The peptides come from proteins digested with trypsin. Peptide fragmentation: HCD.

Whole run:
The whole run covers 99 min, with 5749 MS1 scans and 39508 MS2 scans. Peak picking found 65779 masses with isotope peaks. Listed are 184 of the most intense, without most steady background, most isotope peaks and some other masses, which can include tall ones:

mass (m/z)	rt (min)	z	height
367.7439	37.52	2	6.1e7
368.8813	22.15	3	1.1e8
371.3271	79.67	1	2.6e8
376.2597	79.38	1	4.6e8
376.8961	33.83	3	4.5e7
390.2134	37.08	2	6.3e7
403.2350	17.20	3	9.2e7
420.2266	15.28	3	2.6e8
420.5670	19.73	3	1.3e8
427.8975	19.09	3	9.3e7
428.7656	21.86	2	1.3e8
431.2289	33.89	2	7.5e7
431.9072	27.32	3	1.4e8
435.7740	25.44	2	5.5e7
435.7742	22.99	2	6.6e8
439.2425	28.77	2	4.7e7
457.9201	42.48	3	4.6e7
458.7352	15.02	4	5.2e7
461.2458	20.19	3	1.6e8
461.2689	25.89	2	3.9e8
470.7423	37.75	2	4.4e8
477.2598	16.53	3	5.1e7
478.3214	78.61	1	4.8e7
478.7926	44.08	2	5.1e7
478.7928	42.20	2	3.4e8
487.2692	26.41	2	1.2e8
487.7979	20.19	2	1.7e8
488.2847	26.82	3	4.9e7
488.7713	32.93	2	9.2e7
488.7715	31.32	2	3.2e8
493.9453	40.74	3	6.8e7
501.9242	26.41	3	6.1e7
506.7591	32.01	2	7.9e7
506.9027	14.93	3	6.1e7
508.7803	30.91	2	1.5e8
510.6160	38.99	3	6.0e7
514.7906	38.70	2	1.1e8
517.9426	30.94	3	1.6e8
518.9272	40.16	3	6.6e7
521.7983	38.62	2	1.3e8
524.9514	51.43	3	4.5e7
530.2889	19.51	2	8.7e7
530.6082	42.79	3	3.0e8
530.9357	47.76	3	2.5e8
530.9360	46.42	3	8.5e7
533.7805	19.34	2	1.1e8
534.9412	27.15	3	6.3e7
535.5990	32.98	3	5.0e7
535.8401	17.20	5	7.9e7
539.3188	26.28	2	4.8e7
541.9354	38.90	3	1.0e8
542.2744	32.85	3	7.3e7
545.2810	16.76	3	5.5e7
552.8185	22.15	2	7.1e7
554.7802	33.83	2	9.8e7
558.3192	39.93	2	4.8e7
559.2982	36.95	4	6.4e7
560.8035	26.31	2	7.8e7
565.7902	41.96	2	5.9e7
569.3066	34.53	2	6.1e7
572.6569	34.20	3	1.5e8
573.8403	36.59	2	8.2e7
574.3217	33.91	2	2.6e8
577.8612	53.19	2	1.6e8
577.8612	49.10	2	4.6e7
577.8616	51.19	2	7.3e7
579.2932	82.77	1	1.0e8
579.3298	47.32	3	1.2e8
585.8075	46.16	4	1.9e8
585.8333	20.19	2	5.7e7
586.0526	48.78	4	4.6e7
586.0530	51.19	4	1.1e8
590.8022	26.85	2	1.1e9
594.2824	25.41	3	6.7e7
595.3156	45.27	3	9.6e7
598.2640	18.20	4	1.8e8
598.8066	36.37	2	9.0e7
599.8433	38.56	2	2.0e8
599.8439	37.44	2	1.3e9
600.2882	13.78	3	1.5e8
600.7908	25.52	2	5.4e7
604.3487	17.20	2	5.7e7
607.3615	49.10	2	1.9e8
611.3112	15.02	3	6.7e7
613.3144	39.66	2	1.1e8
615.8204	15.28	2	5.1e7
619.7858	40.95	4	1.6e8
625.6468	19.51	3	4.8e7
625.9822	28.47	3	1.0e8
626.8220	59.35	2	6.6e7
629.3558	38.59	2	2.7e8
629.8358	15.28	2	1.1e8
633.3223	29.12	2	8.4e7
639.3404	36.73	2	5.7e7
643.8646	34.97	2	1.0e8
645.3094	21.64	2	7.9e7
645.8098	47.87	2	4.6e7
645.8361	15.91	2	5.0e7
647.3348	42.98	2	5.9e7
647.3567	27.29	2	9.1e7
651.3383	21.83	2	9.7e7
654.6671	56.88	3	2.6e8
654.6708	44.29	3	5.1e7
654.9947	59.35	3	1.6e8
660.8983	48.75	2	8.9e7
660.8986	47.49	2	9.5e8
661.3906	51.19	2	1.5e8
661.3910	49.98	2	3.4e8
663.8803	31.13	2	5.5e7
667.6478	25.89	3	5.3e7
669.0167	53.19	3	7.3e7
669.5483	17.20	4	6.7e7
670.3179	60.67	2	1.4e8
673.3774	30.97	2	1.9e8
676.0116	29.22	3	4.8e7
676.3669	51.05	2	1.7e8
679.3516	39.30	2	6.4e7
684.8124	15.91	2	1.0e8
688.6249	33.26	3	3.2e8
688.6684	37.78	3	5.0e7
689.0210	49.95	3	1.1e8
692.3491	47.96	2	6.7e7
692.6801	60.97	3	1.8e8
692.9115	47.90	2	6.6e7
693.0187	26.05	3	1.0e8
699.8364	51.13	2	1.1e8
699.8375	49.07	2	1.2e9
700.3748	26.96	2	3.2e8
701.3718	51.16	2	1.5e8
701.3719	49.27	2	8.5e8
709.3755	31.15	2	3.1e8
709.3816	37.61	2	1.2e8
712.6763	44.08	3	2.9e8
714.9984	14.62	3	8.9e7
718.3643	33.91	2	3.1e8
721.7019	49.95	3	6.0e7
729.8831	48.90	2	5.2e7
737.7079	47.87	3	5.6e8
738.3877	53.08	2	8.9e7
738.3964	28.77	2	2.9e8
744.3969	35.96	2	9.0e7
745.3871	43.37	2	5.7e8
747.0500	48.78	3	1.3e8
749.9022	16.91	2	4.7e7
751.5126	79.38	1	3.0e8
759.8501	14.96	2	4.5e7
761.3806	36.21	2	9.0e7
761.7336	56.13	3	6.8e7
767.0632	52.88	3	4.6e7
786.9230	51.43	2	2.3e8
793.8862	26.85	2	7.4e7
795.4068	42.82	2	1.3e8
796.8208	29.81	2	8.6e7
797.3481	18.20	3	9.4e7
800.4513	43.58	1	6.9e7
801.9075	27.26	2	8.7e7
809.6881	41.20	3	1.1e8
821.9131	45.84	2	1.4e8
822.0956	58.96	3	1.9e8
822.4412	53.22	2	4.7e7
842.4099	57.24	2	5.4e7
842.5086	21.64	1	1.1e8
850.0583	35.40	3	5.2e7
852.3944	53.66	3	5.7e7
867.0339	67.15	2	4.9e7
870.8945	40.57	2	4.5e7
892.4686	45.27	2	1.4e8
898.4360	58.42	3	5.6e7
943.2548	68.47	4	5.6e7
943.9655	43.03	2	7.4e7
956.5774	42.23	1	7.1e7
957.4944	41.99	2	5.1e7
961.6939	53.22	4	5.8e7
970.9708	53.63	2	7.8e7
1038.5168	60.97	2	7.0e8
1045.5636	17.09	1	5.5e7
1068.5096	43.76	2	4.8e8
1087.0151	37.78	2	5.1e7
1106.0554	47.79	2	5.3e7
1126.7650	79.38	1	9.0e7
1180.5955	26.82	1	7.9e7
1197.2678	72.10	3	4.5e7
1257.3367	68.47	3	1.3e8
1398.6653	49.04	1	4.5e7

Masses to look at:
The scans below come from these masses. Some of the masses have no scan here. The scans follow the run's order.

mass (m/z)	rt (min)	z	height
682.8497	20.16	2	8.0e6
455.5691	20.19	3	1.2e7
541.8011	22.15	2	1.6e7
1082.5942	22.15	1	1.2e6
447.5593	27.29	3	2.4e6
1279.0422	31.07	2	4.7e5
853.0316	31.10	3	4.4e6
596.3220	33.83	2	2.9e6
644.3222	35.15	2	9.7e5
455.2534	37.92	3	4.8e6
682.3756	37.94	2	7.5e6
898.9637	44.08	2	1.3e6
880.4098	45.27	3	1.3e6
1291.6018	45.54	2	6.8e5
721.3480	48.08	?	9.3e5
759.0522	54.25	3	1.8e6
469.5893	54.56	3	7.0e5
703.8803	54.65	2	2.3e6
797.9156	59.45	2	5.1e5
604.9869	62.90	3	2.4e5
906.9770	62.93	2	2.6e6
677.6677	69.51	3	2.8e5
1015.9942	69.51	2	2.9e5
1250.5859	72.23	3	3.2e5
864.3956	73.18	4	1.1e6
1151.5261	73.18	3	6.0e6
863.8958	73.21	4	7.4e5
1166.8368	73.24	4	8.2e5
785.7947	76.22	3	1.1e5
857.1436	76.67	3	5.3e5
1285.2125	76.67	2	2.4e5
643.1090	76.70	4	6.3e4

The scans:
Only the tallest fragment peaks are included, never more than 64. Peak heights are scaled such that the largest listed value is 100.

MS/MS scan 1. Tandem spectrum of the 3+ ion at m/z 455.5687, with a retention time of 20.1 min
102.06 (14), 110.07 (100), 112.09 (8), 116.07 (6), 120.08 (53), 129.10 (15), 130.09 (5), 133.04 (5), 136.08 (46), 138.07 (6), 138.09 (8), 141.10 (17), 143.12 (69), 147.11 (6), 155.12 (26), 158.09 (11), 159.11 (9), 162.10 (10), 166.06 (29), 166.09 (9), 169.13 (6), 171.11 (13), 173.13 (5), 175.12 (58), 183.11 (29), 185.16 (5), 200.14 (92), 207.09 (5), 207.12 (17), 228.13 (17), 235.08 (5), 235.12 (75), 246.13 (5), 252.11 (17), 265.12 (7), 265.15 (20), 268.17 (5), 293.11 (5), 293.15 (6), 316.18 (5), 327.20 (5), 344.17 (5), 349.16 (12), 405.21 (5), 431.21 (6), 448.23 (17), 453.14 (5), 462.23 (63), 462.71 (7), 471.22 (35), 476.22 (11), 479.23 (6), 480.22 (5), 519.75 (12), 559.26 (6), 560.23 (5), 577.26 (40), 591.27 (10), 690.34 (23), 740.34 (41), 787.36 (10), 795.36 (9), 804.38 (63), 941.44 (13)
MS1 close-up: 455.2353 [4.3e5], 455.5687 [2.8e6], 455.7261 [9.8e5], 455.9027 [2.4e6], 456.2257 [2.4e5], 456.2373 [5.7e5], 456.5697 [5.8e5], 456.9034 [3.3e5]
Sequences that fit: {"NLVPHNIDGTER": "99%"}
Explained peaks: y1 175.12 | y3 405.21 | y4 462.23 | y6 690.34 | y7 804.38 | y8 941.44 | y8^2+ 471.22 | y9^2+ 519.75 | b2 228.13 | b3 327.20 | y1-NH3 158.09 | y5-NH3 560.23 | y7-NH3 787.36 | y8-NH3^2+ 462.71 | a2 200.14 | int. PH-CO 207.12 | int. PH 235.12 | int. HN 252.11 | int. PHN 349.16 | int. VPHN 448.23 | int. HNID 480.22 | immonium E 102.06 | immonium H 110.07 | immonium R-NH3 112.09

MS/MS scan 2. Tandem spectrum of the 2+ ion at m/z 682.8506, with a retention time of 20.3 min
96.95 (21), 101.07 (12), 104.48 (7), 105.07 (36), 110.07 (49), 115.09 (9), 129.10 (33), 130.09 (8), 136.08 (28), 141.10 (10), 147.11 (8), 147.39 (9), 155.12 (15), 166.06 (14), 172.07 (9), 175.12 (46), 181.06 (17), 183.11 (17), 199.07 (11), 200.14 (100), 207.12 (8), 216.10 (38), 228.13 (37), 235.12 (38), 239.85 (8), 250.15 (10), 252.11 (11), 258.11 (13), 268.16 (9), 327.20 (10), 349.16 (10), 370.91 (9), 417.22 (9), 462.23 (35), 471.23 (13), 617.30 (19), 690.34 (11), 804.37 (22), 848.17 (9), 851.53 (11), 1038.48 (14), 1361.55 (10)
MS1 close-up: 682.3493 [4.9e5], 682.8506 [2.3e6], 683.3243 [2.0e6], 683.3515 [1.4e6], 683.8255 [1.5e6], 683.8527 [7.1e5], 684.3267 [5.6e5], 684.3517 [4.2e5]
Same neutral mass as scan 1, at another charge and at about the same time. Recurring here: that scan's b2, b3, y1, y4, y6, y7 and y8^2+.
Sequences that fit: {"NLVPHNIDGTER": "99%"}
Explained peaks: y1 175.12 | y4 462.23 | y6 690.34 | y7 804.37 | y8^2+ 471.23 | y9 1038.48 | b2 228.13 | b3 327.20 | a2 200.14 | int. PH-CO 207.12 | int. PH 235.12 | int. HN 252.11 | int. PHN 349.16 | immonium H 110.07

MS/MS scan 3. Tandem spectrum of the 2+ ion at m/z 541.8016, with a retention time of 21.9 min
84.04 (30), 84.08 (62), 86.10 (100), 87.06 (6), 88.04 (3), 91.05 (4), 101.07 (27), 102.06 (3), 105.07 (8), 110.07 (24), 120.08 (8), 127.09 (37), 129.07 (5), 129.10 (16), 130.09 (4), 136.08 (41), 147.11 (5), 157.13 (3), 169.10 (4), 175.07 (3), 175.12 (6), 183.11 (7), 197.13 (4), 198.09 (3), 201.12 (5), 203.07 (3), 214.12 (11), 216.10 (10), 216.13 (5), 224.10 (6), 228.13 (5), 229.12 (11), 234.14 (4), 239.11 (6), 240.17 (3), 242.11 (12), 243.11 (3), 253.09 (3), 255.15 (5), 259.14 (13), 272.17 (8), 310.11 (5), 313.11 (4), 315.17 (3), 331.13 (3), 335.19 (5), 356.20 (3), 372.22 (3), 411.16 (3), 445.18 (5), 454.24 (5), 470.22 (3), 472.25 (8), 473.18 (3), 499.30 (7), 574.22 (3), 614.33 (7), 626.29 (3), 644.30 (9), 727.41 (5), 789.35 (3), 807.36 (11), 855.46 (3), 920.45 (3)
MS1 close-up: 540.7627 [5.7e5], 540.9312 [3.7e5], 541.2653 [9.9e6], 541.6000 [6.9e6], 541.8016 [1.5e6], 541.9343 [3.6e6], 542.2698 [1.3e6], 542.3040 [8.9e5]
Sequences that fit: {"LNQLDQVPR": "99%"}
Explained peaks: y1 175.12 | y2 272.17 | y4 499.30 | y5 614.33 | y6 727.41 | y7 855.46 | b2 228.13 | b3 356.20 | y2-NH3 255.15 | immonium Q-NH3 84.04 | immonium L/I 86.10 | immonium N 87.06 | immonium D 88.04 | immonium Q 101.07

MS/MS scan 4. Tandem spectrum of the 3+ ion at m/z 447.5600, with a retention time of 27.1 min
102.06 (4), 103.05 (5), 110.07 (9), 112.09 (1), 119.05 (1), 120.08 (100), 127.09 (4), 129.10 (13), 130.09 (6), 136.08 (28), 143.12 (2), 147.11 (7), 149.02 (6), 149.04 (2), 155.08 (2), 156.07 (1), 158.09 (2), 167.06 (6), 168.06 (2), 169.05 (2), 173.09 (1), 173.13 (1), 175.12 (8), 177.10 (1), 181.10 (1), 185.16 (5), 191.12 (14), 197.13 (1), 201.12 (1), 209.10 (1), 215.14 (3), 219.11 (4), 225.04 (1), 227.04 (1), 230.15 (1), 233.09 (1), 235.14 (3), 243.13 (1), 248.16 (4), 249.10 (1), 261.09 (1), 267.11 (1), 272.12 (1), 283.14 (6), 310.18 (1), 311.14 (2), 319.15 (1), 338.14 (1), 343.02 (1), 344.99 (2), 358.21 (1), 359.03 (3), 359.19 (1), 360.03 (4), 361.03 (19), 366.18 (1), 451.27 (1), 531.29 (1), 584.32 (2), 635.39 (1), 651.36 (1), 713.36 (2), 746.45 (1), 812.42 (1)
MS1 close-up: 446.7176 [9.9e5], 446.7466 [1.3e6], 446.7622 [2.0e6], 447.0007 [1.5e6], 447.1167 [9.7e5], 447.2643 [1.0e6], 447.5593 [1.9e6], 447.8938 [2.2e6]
Sequences that fit: {"FAFYVEHAQTK": "99%"}
Explained peaks: y1 147.11 | y2 248.16 | y5 584.32 | y6 713.36 | y7 812.42 | b2 219.11 | b3 366.18 | y1-H2O 129.10 | y1-NH3 130.09 | y2-H2O 230.15 | y3-H2O 358.21 | y3-NH3 359.19 | a2 191.12 | int. HA 209.10 | int. EH-H2O 249.10 | int. EH 267.11 | int. FY-CO 283.14 | int. FY 311.14 | int. EHA 338.14 | immonium E 102.06 | immonium H 110.07 | immonium F 120.08 | immonium Y 136.08

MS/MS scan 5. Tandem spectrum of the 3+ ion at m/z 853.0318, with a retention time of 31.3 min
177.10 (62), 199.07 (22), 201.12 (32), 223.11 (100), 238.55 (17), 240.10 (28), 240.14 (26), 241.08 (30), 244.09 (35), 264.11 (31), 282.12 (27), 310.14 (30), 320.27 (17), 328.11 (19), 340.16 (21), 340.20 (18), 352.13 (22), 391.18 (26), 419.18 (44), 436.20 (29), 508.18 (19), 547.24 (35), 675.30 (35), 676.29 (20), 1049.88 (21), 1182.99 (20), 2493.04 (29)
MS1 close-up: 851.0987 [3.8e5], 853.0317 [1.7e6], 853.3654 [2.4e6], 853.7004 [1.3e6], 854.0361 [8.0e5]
Sequences that fit: {"SGHHQQQEESEEQNEGNSVLSGF": "90%"}
Explained peaks: y2 223.11 | y3 310.14 | b3 282.12 | b4 419.18 | b5 547.24 | b6 675.30 | b3-H2O 264.11 | a4 391.18

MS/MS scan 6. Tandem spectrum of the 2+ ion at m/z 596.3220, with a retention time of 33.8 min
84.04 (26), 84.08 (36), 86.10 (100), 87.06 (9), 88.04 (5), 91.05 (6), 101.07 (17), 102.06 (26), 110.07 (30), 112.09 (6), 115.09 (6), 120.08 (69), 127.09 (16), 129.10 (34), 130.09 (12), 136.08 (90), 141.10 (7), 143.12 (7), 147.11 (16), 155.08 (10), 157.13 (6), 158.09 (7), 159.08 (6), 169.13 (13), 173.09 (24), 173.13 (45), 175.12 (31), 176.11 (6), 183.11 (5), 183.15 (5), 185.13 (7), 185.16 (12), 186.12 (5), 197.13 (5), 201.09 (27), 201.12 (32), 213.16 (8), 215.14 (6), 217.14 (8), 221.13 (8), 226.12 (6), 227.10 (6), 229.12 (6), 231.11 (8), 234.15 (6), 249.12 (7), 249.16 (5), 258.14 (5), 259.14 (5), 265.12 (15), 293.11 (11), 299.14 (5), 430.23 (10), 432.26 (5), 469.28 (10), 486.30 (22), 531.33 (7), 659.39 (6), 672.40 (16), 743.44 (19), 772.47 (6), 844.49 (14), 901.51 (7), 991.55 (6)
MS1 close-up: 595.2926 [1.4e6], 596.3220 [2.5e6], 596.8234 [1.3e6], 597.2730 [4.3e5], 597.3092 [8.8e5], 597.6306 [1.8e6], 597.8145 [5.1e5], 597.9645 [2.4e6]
Sequences that fit: {"AEFTASVPLTR": "99%"}
Explained peaks: y1 175.12 | y4 486.30 | y6 672.40 | y7 743.44 | y8 844.49 | y9 991.55 | b2 201.09 | y1-NH3 158.09 | y2-NH3 259.14 | y4-NH3 469.28 | a2 173.09 | int. ASV 258.14 | immonium E-H2O 84.04 | immonium L/I 86.10 | immonium E 102.06 | immonium R-NH3 112.09 | immonium F 120.08
Looks chimeric with: YEELQVTVGR (2+, m/z 597.31): b2 293.11 | y4 432.26 | y5 531.33 | y6 659.39 | y7 772.47 | y8 901.51

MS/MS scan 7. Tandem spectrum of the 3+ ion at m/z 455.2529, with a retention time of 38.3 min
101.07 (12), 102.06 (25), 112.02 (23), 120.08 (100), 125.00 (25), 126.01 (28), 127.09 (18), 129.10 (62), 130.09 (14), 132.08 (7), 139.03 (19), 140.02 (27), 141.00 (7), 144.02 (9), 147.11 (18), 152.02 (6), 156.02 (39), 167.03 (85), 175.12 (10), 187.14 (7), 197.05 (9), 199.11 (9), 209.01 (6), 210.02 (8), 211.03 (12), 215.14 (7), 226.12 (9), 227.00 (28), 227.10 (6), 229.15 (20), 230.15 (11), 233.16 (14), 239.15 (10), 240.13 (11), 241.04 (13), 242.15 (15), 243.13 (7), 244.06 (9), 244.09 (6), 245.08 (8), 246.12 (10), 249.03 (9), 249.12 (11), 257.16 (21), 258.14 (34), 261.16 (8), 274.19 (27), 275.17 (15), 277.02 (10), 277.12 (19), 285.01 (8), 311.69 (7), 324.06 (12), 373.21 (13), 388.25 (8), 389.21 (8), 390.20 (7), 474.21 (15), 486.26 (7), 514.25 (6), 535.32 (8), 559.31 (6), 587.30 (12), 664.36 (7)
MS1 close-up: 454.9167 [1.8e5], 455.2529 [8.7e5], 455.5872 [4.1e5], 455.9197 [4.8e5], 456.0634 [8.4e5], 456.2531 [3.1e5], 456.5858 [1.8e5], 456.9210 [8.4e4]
Sequences that fit: {"TKEDIIEFIQK": "99%"}
Explained peaks: y1 147.11 | y2 275.17 | y3 388.25 | y4 535.32 | y5 664.36 | b2 230.15 | b4 474.21 | b5 587.30 | y1-H2O 129.10 | y1-NH3 130.09 | y2-H2O 257.16 | y2-NH3 258.14 | a5 559.31 | int. FIQ 389.21 | immonium Q 101.07 | immonium E 102.06 | immonium F 120.08

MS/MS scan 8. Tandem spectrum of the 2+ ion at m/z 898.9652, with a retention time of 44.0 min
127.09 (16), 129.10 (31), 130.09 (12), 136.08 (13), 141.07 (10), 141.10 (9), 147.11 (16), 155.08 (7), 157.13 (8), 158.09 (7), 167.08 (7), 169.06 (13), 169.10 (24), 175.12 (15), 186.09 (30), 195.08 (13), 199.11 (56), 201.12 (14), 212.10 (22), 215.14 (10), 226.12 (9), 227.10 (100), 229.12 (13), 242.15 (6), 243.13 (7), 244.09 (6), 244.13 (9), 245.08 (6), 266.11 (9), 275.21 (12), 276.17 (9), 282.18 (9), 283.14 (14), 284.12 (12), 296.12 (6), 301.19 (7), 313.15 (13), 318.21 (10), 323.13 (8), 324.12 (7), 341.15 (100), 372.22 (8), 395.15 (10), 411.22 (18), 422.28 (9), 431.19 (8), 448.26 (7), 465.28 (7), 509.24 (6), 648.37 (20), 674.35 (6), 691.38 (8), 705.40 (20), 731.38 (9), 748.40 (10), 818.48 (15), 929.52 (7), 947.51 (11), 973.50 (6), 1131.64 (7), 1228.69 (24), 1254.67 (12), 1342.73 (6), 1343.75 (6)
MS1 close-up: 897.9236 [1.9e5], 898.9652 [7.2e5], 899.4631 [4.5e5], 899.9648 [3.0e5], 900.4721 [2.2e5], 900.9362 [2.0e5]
Sequences that fit: no peptide assigned

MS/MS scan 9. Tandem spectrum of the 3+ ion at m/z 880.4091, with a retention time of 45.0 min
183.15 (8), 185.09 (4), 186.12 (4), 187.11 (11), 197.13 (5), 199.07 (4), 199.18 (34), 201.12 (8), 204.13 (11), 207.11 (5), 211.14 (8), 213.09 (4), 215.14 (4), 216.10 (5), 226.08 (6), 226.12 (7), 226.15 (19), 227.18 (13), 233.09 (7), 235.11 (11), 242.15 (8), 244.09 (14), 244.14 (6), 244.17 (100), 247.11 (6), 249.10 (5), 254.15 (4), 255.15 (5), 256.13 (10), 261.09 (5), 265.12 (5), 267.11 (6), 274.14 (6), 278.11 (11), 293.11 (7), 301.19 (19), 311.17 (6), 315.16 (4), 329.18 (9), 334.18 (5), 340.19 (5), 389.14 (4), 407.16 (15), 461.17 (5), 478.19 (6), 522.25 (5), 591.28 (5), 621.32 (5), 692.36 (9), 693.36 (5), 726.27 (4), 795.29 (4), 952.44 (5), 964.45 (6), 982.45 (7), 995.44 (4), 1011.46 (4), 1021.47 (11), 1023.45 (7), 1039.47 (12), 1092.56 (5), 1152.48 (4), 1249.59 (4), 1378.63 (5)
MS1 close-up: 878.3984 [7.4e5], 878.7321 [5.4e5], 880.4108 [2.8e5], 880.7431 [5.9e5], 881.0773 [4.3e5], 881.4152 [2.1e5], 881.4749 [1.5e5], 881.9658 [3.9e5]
Sequences that fit: {"IIASEH[+57.0215]EDSPLEYNEYAVYDPK": "20%", "IIASEHED[+57.0215]SPLEYNEYAVYDPK": "5%", "IIASEHE[+57.0215]DSPLEYNEYAVYDPK": "5%", "IIASE[+57.0215]HEDSPLEYNEYAVYDPK": "5%", "anything else": "65%"}
Explained peaks (first sequence): y2 244.17 | y4 522.25 | y5 621.32 | y6 692.36 | b2 227.18 | b8 952.44 | b9 1039.47 | b11 1249.59 | b12 1378.63 | y2-H2O 226.15 | b9-H2O 1021.47 | a2 199.18 | int. YAV 334.18 | int. EYN-H2O 389.14 | int. EYN 407.16 | int. NEYA 478.19

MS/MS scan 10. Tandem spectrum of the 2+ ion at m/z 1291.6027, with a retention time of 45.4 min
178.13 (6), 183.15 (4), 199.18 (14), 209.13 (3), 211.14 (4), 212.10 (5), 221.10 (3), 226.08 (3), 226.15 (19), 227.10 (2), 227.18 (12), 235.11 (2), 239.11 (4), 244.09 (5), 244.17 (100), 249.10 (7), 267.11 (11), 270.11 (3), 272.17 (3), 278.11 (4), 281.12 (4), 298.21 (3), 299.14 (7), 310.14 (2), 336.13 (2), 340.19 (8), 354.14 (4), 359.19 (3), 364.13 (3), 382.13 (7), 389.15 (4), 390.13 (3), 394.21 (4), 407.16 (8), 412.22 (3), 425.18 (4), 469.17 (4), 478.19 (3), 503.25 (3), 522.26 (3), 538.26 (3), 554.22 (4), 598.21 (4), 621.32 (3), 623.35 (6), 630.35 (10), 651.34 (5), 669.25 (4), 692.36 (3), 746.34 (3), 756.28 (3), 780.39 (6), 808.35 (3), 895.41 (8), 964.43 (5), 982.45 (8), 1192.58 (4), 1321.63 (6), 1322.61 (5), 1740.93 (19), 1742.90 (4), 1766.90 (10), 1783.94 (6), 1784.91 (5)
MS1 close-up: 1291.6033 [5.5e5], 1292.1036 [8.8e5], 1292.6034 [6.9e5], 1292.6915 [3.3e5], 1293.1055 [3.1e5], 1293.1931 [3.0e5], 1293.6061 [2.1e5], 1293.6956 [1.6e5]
Sequences that fit: {"IIASEHEDSPLEYNEYAVYDPK": "99%"}
Explained peaks: y2 244.17 | y3 359.19 | y4 522.26 | y5 621.32 | y6 692.36 | b2 227.18 | b3 298.21 | b6 651.34 | b7 780.39 | b8 895.41 | b9 982.45 | b11 1192.58 | b12 1321.63 | y2-H2O 226.15 | a2 199.18 | a6 623.35 | int. PL-CO 183.15 | int. PL 211.14 | int. NE-H2O 226.08 | int. YA 235.11 | int. EH-CO 239.11 | int. NE 244.09 | int. EH-H2O 249.10 | int. EH 267.11 | int. YN 278.11 | int. SEH-H2O 336.13 | int. PLE 340.19 | int. SEH 354.14 | int. HED-H2O 364.13 | int. HED 382.13 | int. EYN-H2O 389.15 | int. EYN 407.16 | int. ASEH 425.18 | int. HEDS 469.17 | int. NEYA 478.19 | int. PLEY 503.25 | int. PLEYNE 746.34

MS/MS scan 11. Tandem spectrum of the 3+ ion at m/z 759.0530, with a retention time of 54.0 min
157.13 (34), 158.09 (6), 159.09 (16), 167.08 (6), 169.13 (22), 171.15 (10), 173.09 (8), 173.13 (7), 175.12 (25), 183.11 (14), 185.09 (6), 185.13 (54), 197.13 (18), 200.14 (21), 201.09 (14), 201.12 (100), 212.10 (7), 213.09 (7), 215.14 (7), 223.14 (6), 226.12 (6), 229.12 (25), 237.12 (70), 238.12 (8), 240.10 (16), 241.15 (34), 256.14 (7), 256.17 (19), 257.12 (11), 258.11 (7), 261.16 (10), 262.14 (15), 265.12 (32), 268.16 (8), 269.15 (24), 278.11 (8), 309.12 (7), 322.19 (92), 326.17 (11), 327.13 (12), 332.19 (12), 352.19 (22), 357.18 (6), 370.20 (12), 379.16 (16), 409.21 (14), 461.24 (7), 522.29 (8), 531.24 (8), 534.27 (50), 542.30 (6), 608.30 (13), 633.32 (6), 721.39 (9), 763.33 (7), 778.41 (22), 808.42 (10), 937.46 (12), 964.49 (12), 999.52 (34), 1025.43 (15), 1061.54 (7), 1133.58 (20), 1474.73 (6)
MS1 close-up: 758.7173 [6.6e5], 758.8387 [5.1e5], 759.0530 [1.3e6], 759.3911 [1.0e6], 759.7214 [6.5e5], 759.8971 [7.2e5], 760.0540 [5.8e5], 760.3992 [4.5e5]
Sequences that fit: {"DIEQSVKPSATGPWGAQLFDK selected as M+1": "90%"}
Explained peaks: y2 262.14 | y3 409.21 | y4 522.29 | y6 721.39 | y7 778.41 | y8 964.49 | y9 1061.54 | y14 1474.73 | b2 229.12 | y5-NH3 633.32 | y6-H2O^2+ 352.19 | a2 201.12 | int. GAQ 257.12 | int. PSAT 357.18 | immonium W 159.09

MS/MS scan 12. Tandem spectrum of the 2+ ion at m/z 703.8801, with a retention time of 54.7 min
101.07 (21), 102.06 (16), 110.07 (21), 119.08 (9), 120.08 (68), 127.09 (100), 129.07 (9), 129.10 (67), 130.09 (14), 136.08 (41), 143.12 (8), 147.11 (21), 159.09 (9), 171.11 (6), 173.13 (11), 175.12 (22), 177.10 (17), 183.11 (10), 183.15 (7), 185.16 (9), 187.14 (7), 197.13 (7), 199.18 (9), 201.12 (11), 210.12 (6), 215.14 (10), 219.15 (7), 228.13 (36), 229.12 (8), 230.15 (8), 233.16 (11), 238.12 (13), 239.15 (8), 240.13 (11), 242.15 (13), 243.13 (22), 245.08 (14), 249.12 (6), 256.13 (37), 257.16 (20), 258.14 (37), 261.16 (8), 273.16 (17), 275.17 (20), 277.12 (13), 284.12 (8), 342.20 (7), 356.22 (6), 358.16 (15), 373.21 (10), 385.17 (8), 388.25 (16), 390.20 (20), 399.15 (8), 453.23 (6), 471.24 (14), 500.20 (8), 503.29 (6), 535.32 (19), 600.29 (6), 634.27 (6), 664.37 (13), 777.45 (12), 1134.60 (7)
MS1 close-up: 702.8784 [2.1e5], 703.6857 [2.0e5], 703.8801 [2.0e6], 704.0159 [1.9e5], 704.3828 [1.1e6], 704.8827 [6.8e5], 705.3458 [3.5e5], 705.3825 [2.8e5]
Compared with scan 7, this peptide measures about 43.01 Da heavier. Shared peaks include scan 7's y1, y2, y3, y4 and y5. Shifted by that mass: scan 7's b2 to 273.16.
Sequences that fit: {"TK[+43.0058]EDIIEFIQK": "70%", "[+43.0058]-TKEDIIEFIQK": "15%"}
Explained peaks (first sequence): y1 147.11 | y2 275.17 | y3 388.25 | y4 535.32 | y5 664.37 | y6 777.45 | y8^2+ 503.29 | y9 1134.60 | b2 273.16 | y1-H2O 129.10 | y1-NH3 130.09 | y2-H2O 257.16 | y2-NH3 258.14 | b2-NH3 256.13 | b3-NH3 385.17 | b4-NH3 500.20 | int. DII 342.20 | int. IIE 356.22 | int. EDI 358.16 | int. IEF 390.20 | int. EDII 471.24 | immonium Q 101.07 | immonium E 102.06 | immonium F 120.08

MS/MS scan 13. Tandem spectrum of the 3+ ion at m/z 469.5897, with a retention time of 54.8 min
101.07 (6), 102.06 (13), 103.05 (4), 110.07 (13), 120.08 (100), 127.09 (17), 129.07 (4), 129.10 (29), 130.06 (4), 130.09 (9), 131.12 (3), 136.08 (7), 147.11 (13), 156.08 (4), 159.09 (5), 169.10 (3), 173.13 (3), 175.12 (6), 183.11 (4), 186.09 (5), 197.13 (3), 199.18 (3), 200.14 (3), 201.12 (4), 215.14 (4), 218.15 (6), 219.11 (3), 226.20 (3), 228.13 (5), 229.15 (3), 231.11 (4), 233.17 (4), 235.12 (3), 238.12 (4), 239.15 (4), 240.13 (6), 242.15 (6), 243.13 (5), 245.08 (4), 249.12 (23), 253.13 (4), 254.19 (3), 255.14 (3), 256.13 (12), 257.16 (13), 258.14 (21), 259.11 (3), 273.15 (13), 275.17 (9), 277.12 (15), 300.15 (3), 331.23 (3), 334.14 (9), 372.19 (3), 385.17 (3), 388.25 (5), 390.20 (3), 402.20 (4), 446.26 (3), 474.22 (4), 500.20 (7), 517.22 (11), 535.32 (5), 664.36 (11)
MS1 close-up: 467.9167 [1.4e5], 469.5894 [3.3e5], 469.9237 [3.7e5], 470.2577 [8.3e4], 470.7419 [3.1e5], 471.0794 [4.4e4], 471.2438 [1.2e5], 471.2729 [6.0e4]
Against scan 7, the neutral mass is about 43.01 Da heavier. Shared peaks include that scan's y1, y2, y3, y4 and y5. Moved by the same mass: scan 7's b2 to 273.15, b4 to 517.22.
Sequences that fit: {"TK[+43.0058]EDIIEFIQK": "85%", "anything else": "15%"}
Explained peaks: y1 147.11 | y2 275.17 | y3 388.25 | y4 535.32 | y5 664.36 | b2 273.15 | b3 402.20 | b4 517.22 | y1-H2O 129.10 | y1-NH3 130.09 | y2-H2O 257.16 | y2-NH3 258.14 | b2-H2O 255.14 | b2-NH3 256.13 | b3-NH3 385.17 | b4-NH3 500.20 | int. IE-CO 215.14 | int. IQ 242.15 | int. IE 243.13 | int. ED 245.08 | int. EF-CO 249.12 | int. EF-H2O 259.11 | int. EF 277.12 | int. IEF-H2O 372.19 | int. IEF 390.20 | immonium Q 101.07 | immonium E 102.06 | immonium F 120.08

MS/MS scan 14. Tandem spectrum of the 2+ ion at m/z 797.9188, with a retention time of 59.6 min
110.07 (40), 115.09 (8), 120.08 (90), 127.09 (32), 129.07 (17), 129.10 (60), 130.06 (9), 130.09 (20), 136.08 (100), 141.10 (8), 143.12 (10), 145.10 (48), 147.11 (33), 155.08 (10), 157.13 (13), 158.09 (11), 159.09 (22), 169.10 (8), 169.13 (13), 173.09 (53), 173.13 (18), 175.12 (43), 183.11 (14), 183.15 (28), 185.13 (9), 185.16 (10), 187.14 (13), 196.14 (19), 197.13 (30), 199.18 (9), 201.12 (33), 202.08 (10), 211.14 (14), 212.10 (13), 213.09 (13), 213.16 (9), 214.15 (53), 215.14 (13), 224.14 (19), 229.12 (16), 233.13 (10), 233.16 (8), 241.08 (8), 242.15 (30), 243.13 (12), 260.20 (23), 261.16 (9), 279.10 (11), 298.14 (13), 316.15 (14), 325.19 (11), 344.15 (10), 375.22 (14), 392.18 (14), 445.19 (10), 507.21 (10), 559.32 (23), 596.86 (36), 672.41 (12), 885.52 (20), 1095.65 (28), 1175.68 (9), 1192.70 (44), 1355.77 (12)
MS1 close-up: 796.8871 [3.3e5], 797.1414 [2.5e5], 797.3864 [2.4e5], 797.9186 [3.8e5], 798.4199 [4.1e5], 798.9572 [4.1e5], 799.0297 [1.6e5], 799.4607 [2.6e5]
Sequences that fit: {"TAISDIEVDYIDIK": "90%"}
Explained peaks: y1 147.11 | y2 260.20 | y3 375.22 | b2 173.09 | y1-H2O 129.10 | y1-NH3 130.09 | b2-H2O 155.08 | a2 145.10 | int. ISD-H2O 298.14 | int. ISD 316.15 | int. EVD 344.15 | int. DYI 392.18 | int. SDIE 445.19 | int. EVDY 507.21 | immonium Y 136.08

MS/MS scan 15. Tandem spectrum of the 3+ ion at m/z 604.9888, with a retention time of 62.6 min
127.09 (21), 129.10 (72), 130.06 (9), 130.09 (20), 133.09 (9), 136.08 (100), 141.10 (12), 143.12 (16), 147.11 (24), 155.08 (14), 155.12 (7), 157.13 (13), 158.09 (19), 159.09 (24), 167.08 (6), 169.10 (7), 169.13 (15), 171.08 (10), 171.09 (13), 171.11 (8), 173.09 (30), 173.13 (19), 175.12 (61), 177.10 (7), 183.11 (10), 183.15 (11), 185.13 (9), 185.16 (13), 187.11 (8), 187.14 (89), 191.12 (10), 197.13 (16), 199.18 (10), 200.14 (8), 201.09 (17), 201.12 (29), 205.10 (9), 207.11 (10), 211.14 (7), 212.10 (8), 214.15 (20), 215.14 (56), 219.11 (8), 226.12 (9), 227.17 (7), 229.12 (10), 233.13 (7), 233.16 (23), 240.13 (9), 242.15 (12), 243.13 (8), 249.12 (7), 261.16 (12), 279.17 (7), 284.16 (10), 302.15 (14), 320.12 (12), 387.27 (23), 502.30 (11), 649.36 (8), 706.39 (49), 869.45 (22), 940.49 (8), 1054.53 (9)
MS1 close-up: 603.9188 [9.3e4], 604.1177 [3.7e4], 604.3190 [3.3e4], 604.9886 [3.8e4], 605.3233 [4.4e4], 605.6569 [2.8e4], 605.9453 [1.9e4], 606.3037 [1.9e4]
Sequences that fit: {"TLTSLSGVNAYGFDLVR": "99%"}
Explained peaks: y1 175.12 | y3 387.27 | y4 502.30 | y5 649.36 | y6 706.39 | y7 869.45 | y8 940.49 | y9 1054.53 | b2 215.14 | y1-NH3 158.09 | b2-H2O 197.13 | a2 187.14 | int. SL-CO 173.13 | int. GF-CO 177.10 | int. SL-H2O 183.11 | int. SL 201.12 | int. GF 205.10 | int. GFD 320.12 | immonium Y 136.08

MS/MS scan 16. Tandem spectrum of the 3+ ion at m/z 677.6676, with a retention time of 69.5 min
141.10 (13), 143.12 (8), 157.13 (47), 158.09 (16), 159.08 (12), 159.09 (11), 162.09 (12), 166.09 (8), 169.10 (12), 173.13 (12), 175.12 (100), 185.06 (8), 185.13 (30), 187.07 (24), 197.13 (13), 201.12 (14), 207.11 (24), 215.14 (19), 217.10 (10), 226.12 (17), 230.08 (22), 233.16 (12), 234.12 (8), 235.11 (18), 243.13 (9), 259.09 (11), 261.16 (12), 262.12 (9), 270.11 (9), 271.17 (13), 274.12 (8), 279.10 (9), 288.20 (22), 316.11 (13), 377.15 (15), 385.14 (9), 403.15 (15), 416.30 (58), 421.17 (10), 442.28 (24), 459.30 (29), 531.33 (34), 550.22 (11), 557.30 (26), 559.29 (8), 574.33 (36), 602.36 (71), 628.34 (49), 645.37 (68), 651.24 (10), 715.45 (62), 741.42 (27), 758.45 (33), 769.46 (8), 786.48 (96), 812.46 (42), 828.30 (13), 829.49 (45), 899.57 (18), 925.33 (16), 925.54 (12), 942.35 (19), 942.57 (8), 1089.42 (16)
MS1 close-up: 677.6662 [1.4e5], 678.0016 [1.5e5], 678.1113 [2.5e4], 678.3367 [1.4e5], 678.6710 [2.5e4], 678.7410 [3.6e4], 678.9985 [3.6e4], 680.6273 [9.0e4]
Sequences that fit: {"FSGEEYDNFLALADK[+43.0058]LR": "90%"}
Explained peaks: y1 175.12 | y2 288.20 | y3 459.30 | y4 574.33 | y5 645.37 | y6 758.45 | y7 829.49 | y8 942.57 | b2 235.11 | b4 421.17 | b5 550.22 | b7 828.30 | b8 942.35 | b9 1089.42 | y1-NH3 158.09 | y2-NH3 271.17 | y3-NH3 442.28 | y4-NH3 557.30 | y5-NH3 628.34 | y6-NH3 741.42 | y7-NH3 812.46 | y8-NH3 925.54 | b2-H2O 217.10 | b3-H2O 274.12 | b8-NH3 925.33 | a2 207.11 | int. LA-CO 157.13 | int. GE-CO 159.08 | int. LA 185.13 | int. GE 187.07 | int. DN 230.08 | int. FL-CO 233.16 | int. NF-CO 234.12 | int. EE 259.09 | int. FL 261.16 | int. NF 262.12 | int. YD 279.10 | int. GEE 316.11 | int. DNF 377.15

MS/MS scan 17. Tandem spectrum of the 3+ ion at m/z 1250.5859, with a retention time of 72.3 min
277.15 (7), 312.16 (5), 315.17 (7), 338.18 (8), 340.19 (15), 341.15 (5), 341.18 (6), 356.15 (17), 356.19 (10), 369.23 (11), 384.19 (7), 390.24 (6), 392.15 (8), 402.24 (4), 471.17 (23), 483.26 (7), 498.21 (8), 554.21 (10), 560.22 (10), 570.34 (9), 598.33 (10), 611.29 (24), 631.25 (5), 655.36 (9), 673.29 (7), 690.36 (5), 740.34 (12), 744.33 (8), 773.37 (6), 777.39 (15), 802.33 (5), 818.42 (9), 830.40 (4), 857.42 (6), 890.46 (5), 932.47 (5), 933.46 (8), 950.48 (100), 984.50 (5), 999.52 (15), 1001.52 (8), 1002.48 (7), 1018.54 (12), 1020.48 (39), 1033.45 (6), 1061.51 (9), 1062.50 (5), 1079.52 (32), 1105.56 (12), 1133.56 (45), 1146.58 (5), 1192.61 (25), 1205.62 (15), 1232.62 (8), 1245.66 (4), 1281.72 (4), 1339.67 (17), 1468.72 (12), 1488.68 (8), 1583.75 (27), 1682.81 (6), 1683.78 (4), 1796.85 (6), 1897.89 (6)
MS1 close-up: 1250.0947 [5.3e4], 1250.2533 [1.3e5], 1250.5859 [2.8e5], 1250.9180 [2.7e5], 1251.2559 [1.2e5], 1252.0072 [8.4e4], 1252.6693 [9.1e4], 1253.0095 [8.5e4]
Sequences that fit: {"YLLAHGYSDIPEEDTFTNVDEFLEPLELC[+57.0215]YR selected as M+1": "99%"}
Explained peaks: y2 338.18 | y3 498.21 | y4 611.29 | y5 740.34 | y7 950.48 | y8 1079.52 | y9 1192.61 | y10 1339.67 | y11 1468.72 | y12 1583.75 | y13 1682.81 | y14 1796.85 | y15 1897.89 | b2 277.15 | b3 390.24 | b5 598.33 | b6 655.36 | b7 818.42 | b9 1020.48 | b10 1133.56 | y7-H2O 932.47 | y7-NH3 933.46 | y8-H2O 1061.51 | y8-NH3 1062.50 | a5 570.34 | a10 1105.56 | int. TNV 315.17 | int. PEE 356.15 | int. DEF 392.15 | int. PEED 471.17

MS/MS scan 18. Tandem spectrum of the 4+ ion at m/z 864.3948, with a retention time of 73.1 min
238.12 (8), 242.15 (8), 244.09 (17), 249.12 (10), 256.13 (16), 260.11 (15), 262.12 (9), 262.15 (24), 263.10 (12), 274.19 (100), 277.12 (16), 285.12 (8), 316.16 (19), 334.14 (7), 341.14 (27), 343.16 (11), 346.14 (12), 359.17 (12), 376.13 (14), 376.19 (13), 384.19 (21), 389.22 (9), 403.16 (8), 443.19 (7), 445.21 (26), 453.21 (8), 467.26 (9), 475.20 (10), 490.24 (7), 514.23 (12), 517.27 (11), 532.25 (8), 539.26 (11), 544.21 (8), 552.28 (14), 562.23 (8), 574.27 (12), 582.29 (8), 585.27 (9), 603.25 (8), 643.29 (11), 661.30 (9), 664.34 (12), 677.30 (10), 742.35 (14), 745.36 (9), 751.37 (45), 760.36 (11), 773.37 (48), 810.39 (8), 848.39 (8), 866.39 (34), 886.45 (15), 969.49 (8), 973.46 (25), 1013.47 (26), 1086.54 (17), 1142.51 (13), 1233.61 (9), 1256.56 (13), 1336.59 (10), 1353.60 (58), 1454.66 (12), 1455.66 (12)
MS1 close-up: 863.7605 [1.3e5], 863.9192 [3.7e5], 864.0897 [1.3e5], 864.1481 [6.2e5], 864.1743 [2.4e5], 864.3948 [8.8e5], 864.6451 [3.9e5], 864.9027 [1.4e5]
Sequences that fit: {"SVSQC[+57.0215]VVPAFESAFDLN[+0.9840]FTPNEFDSFQDVR selected as M+1": "80%", "SVSQC[+57.0215]VVPAFESAFDLNFTPNEFDSFQDVR selected as M+2": "10%"}
Explained peaks (first sequence): y2 274.19 | y4 517.27 | y5 664.34 | y6 751.37 | y6^2+ 376.19 | y7 866.39 | y8 1013.47 | y9 1142.51 | y10 1256.56 | y11 1353.60 | y11^2+ 677.30 | y12 1454.66 | b5 562.23 | b6 661.30 | b7 760.36 | y7-H2O 848.39 | y11-NH3 1336.59 | b3-H2O 256.13 | b4-H2O 384.19 | b6-H2O 643.29 | b7-H2O 742.35 | int. NE 244.09 | int. FT 249.12 | int. C[+57.0215]V 260.11 | int. FD 263.10 | int. FE 277.12 | int. PAF 316.16 | int. AFD 334.14 | int. PNE 341.14 | int. QDV 343.16 | int. C[+57.0215]VV 359.17 | int. SQC[+57.0215] 376.13 | int. PAFE 445.21 | int. VSQC[+57.0215] 475.20 | y12 M+1 1455.66

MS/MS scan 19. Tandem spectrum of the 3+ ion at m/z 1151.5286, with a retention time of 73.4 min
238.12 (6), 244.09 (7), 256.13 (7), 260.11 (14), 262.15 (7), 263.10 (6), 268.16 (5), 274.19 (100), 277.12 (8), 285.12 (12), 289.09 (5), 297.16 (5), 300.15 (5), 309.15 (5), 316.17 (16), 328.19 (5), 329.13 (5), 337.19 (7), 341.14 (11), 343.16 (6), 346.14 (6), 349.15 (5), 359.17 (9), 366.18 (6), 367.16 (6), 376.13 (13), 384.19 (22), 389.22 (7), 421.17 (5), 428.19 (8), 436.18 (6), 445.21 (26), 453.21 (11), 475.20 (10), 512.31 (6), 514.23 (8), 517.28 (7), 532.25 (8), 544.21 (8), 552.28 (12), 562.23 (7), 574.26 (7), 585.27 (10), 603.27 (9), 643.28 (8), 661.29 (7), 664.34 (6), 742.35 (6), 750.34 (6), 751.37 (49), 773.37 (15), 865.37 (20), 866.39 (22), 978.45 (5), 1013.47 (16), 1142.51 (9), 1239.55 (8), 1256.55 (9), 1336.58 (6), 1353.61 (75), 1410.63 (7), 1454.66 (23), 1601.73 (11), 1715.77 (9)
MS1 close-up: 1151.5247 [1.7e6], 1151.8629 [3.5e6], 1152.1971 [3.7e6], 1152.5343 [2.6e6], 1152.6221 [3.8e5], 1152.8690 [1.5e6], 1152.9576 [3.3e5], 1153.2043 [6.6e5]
Sequences that fit: {"SVSQC[+57.0215]VVPAFESAFDLNFTPNEFDSFQDVR": "99%"}
Explained peaks: y2 274.19 | y3 389.22 | y4 517.28 | y5 664.34 | y6 751.37 | y7 866.39 | y8 1013.47 | y9 1142.51 | y10 1256.55 | y11 1353.61 | y12 1454.66 | y13 1601.73 | y14 1715.77 | b5 562.23 | b6 661.29 | y11-NH3 1336.58 | b3-H2O 256.13 | b4-H2O 384.19 | b5-H2O 544.21 | b6-H2O 643.28 | b7-H2O 742.35 | int. NE 244.09 | int. C[+57.0215]V 260.11 | int. FD 263.10 | int. VPA 268.16 | int. FE 277.12 | int. QC[+57.0215] 289.09 | int. PAF 316.17 | int. PNE 341.14 | int. DLN 343.16 | int. C[+57.0215]VV 359.17 | int. SQC[+57.0215] 376.13 | int. SAFD 421.17 | int. PAFE 445.21 | int. VSQC[+57.0215] 475.20 | int. PAFESA 603.27

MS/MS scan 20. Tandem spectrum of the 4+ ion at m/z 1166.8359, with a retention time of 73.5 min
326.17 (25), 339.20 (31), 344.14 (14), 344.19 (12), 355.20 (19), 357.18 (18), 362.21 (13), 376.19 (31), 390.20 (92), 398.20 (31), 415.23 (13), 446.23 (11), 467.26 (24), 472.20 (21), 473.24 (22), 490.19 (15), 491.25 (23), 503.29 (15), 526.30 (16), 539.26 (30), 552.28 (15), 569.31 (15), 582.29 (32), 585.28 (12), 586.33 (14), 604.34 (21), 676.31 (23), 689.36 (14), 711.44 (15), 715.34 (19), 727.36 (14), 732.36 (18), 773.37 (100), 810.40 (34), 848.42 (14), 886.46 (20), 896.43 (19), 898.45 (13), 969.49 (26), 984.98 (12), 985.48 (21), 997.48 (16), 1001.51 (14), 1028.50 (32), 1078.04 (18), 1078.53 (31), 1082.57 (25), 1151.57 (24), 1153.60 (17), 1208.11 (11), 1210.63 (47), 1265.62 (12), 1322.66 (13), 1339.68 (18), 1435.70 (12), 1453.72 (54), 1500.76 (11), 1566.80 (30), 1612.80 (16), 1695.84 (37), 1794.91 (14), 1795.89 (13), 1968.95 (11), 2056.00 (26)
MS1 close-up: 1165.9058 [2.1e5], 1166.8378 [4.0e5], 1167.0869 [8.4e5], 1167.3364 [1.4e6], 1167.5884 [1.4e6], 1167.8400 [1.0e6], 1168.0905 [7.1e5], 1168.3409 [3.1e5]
Sequences that fit: no reliable match

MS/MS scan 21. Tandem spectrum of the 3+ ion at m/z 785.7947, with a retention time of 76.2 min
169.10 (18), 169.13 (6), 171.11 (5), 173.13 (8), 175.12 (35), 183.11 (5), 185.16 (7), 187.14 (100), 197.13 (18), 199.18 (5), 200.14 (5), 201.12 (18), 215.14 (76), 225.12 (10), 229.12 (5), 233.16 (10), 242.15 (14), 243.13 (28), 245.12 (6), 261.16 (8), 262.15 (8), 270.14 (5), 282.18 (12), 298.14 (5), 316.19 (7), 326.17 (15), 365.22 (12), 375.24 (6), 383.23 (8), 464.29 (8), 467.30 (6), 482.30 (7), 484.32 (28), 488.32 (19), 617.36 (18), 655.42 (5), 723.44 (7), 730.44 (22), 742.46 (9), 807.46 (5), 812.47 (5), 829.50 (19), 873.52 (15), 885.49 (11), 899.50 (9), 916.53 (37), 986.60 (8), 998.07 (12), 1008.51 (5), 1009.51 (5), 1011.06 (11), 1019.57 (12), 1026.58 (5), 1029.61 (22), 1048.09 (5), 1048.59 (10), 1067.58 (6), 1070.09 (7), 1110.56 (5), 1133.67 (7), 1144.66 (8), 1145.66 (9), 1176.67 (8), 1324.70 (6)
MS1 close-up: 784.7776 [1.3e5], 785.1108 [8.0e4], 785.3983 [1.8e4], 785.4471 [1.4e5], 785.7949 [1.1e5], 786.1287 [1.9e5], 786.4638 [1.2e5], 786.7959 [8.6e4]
Sequences that fit: {"ELTPAITVLQLFLSSSK[+43.0058]PVLR": "40%", "anything else": "60%"}
Explained peaks: y1 175.12 | y4 484.32 | y5 655.42 | y6 742.46 | y7 829.50 | y8 916.53 | y9 1029.61 | y10 1176.67 | b2 243.13 | y4-NH3 467.30 | y7-NH3 812.47 | y8-NH3 899.50 | y18-NH3^2+ 998.07 | b2-H2O 225.12 | b3-H2O 326.17 | b8-H2O 807.46 | b10-H2O 1048.59 | a2 215.14 | a3 316.19 | int. PA 169.10 | int. PV-CO 169.13 | int. TV-CO 173.13 | int. TV-H2O 183.11 | int. PV 197.13 | int. TV 201.12 | int. LF-CO 233.16 | int. LQ 242.15 | int. LF 261.16 | int. TPA 270.14 | int. PAI 282.18 | int. LTPA 383.23 | int. PAITV 482.30

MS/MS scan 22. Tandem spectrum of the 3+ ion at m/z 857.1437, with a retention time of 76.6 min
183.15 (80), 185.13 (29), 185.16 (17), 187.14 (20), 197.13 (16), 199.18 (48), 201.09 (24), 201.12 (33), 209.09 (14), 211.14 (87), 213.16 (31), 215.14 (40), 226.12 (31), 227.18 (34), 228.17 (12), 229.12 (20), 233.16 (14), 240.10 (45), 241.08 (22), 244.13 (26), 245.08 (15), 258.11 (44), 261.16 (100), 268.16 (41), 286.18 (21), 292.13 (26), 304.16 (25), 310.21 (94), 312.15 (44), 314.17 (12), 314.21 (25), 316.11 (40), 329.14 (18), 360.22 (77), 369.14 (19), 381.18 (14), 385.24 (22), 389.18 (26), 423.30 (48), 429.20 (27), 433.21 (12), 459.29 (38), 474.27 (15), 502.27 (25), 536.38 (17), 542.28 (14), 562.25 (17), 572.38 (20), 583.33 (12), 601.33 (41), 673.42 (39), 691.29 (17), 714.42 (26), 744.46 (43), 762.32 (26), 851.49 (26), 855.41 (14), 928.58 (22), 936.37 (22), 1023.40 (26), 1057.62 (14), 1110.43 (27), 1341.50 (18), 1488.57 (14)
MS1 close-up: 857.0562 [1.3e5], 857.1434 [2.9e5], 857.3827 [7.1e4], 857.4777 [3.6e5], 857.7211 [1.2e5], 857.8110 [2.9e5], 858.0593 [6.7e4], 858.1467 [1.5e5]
Sequences that fit: {"SGFPIVIIAEDIEQEALATLVVNK": "99%"}
Explained peaks: y2 261.16 | y3 360.22 | y4 459.29 | y5 572.38 | y6 673.42 | y7 744.46 | y9 928.58 | y10 1057.62 | b3 292.13 | b4 389.18 | b5 502.27 | b6 601.33 | b7 714.42 | y2-NH3 244.13 | b6-H2O 583.33 | a5 474.27 | int. LAT-H2O 268.16 | int. LAT 286.18 | int. PIV 310.21 | int. IAE 314.17 | int. TLV 314.21 | int. AED 316.11 | int. QEA 329.14 | int. ATLV 385.24 | int. PIVI 423.30 | int. IAED 429.20 | int. PIVII 536.38

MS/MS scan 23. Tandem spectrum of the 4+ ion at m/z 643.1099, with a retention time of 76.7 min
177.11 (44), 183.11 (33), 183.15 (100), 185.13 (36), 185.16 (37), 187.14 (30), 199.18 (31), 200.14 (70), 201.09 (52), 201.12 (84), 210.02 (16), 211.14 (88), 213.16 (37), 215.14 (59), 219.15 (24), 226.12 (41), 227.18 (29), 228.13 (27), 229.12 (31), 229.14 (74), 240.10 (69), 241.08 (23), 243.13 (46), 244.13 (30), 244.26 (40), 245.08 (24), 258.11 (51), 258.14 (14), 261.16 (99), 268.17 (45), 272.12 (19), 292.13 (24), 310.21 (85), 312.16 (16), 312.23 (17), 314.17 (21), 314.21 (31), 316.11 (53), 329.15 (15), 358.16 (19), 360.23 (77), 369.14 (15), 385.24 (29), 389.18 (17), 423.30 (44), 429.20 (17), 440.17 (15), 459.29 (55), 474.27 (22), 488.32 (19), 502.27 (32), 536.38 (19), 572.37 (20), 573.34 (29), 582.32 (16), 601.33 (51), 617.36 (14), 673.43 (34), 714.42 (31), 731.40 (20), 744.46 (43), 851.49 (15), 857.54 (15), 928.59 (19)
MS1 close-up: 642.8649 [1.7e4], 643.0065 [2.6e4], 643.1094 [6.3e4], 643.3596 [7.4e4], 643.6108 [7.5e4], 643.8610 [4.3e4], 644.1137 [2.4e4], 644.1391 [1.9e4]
The same neutral mass as scan 22, at another charge and at about the same time. The peaks in common include that scan's b7, y2, y3, y4, y5, y6, y7 and y9.
Sequences that fit: {"SGFPIVIIAEDIEQEALATLVVNK": "99%"}
Explained peaks: y2 261.16 | y3 360.23 | y4 459.29 | y5 572.37 | y6 673.43 | y7 744.46 | y8 857.54 | y9 928.59 | b3 292.13 | b4 389.18 | b5 502.27 | b6 601.33 | b7 714.42 | y2-NH3 244.13 | a6 573.34 | int. PIV 310.21 | int. LVV 312.23 | int. IAE 314.17 | int. TLV 314.21 | int. AED 316.11 | int. QEA 329.15 | int. EDI 358.16 | int. ATLV 385.24 | int. PIVI 423.30 | int. IAED 429.20 | int. PIVII 536.38

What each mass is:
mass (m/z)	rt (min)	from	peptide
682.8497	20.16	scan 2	NLVPHNIDGTER
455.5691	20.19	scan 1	NLVPHNIDGTER
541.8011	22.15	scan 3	LNQLDQVPR
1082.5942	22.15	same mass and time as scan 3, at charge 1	LNQLDQVPR
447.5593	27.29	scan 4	FAFYVEHAQTK
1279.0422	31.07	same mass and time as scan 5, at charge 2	SGHHQQQEESEEQNEGNSVLSGF
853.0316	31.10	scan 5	SGHHQQQEESEEQNEGNSVLSGF
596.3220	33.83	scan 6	AEFTASVPLTR
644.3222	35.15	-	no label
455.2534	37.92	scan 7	TKEDIIEFIQK
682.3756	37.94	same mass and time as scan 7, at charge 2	TKEDIIEFIQK
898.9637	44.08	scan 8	no label
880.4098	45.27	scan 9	IIASEH[+57.0215]EDSPLEYNEYAVYDPK (only a guess)
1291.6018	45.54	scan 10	IIASEHEDSPLEYNEYAVYDPK
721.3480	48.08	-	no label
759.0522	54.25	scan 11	DIEQSVKPSATGPWGAQLFDK selected as M+1
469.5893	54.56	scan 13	TK[+43.0058]EDIIEFIQK
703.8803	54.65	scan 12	TK[+43.0058]EDIIEFIQK (site uncertain)
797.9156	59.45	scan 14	TAISDIEVDYIDIK
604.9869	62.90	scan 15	TLTSLSGVNAYGFDLVR
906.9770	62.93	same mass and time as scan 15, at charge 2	TLTSLSGVNAYGFDLVR
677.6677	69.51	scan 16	FSGEEYDNFLALADK[+43.0058]LR
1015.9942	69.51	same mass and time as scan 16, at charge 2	FSGEEYDNFLALADK[+43.0058]LR
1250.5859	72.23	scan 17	YLLAHGYSDIPEEDTFTNVDEFLEPLELC[+57.0215]YR selected as M+1
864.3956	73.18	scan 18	SVSQC[+57.0215]VVPAFESAFDLN[+0.9840]FTPNEFDSFQDVR selected as M+1 (uncertain)
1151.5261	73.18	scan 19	SVSQC[+57.0215]VVPAFESAFDLNFTPNEFDSFQDVR
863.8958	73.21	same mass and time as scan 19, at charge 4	SVSQC[+57.0215]VVPAFESAFDLNFTPNEFDSFQDVR
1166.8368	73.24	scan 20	no label
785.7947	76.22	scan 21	ELTPAITVLQLFLSSSK[+43.0058]PVLR (only a guess)
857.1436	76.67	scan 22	SGFPIVIIAEDIEQEALATLVVNK
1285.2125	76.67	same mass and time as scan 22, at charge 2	SGFPIVIIAEDIEQEALATLVVNK
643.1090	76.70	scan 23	SGFPIVIIAEDIEQEALATLVVNK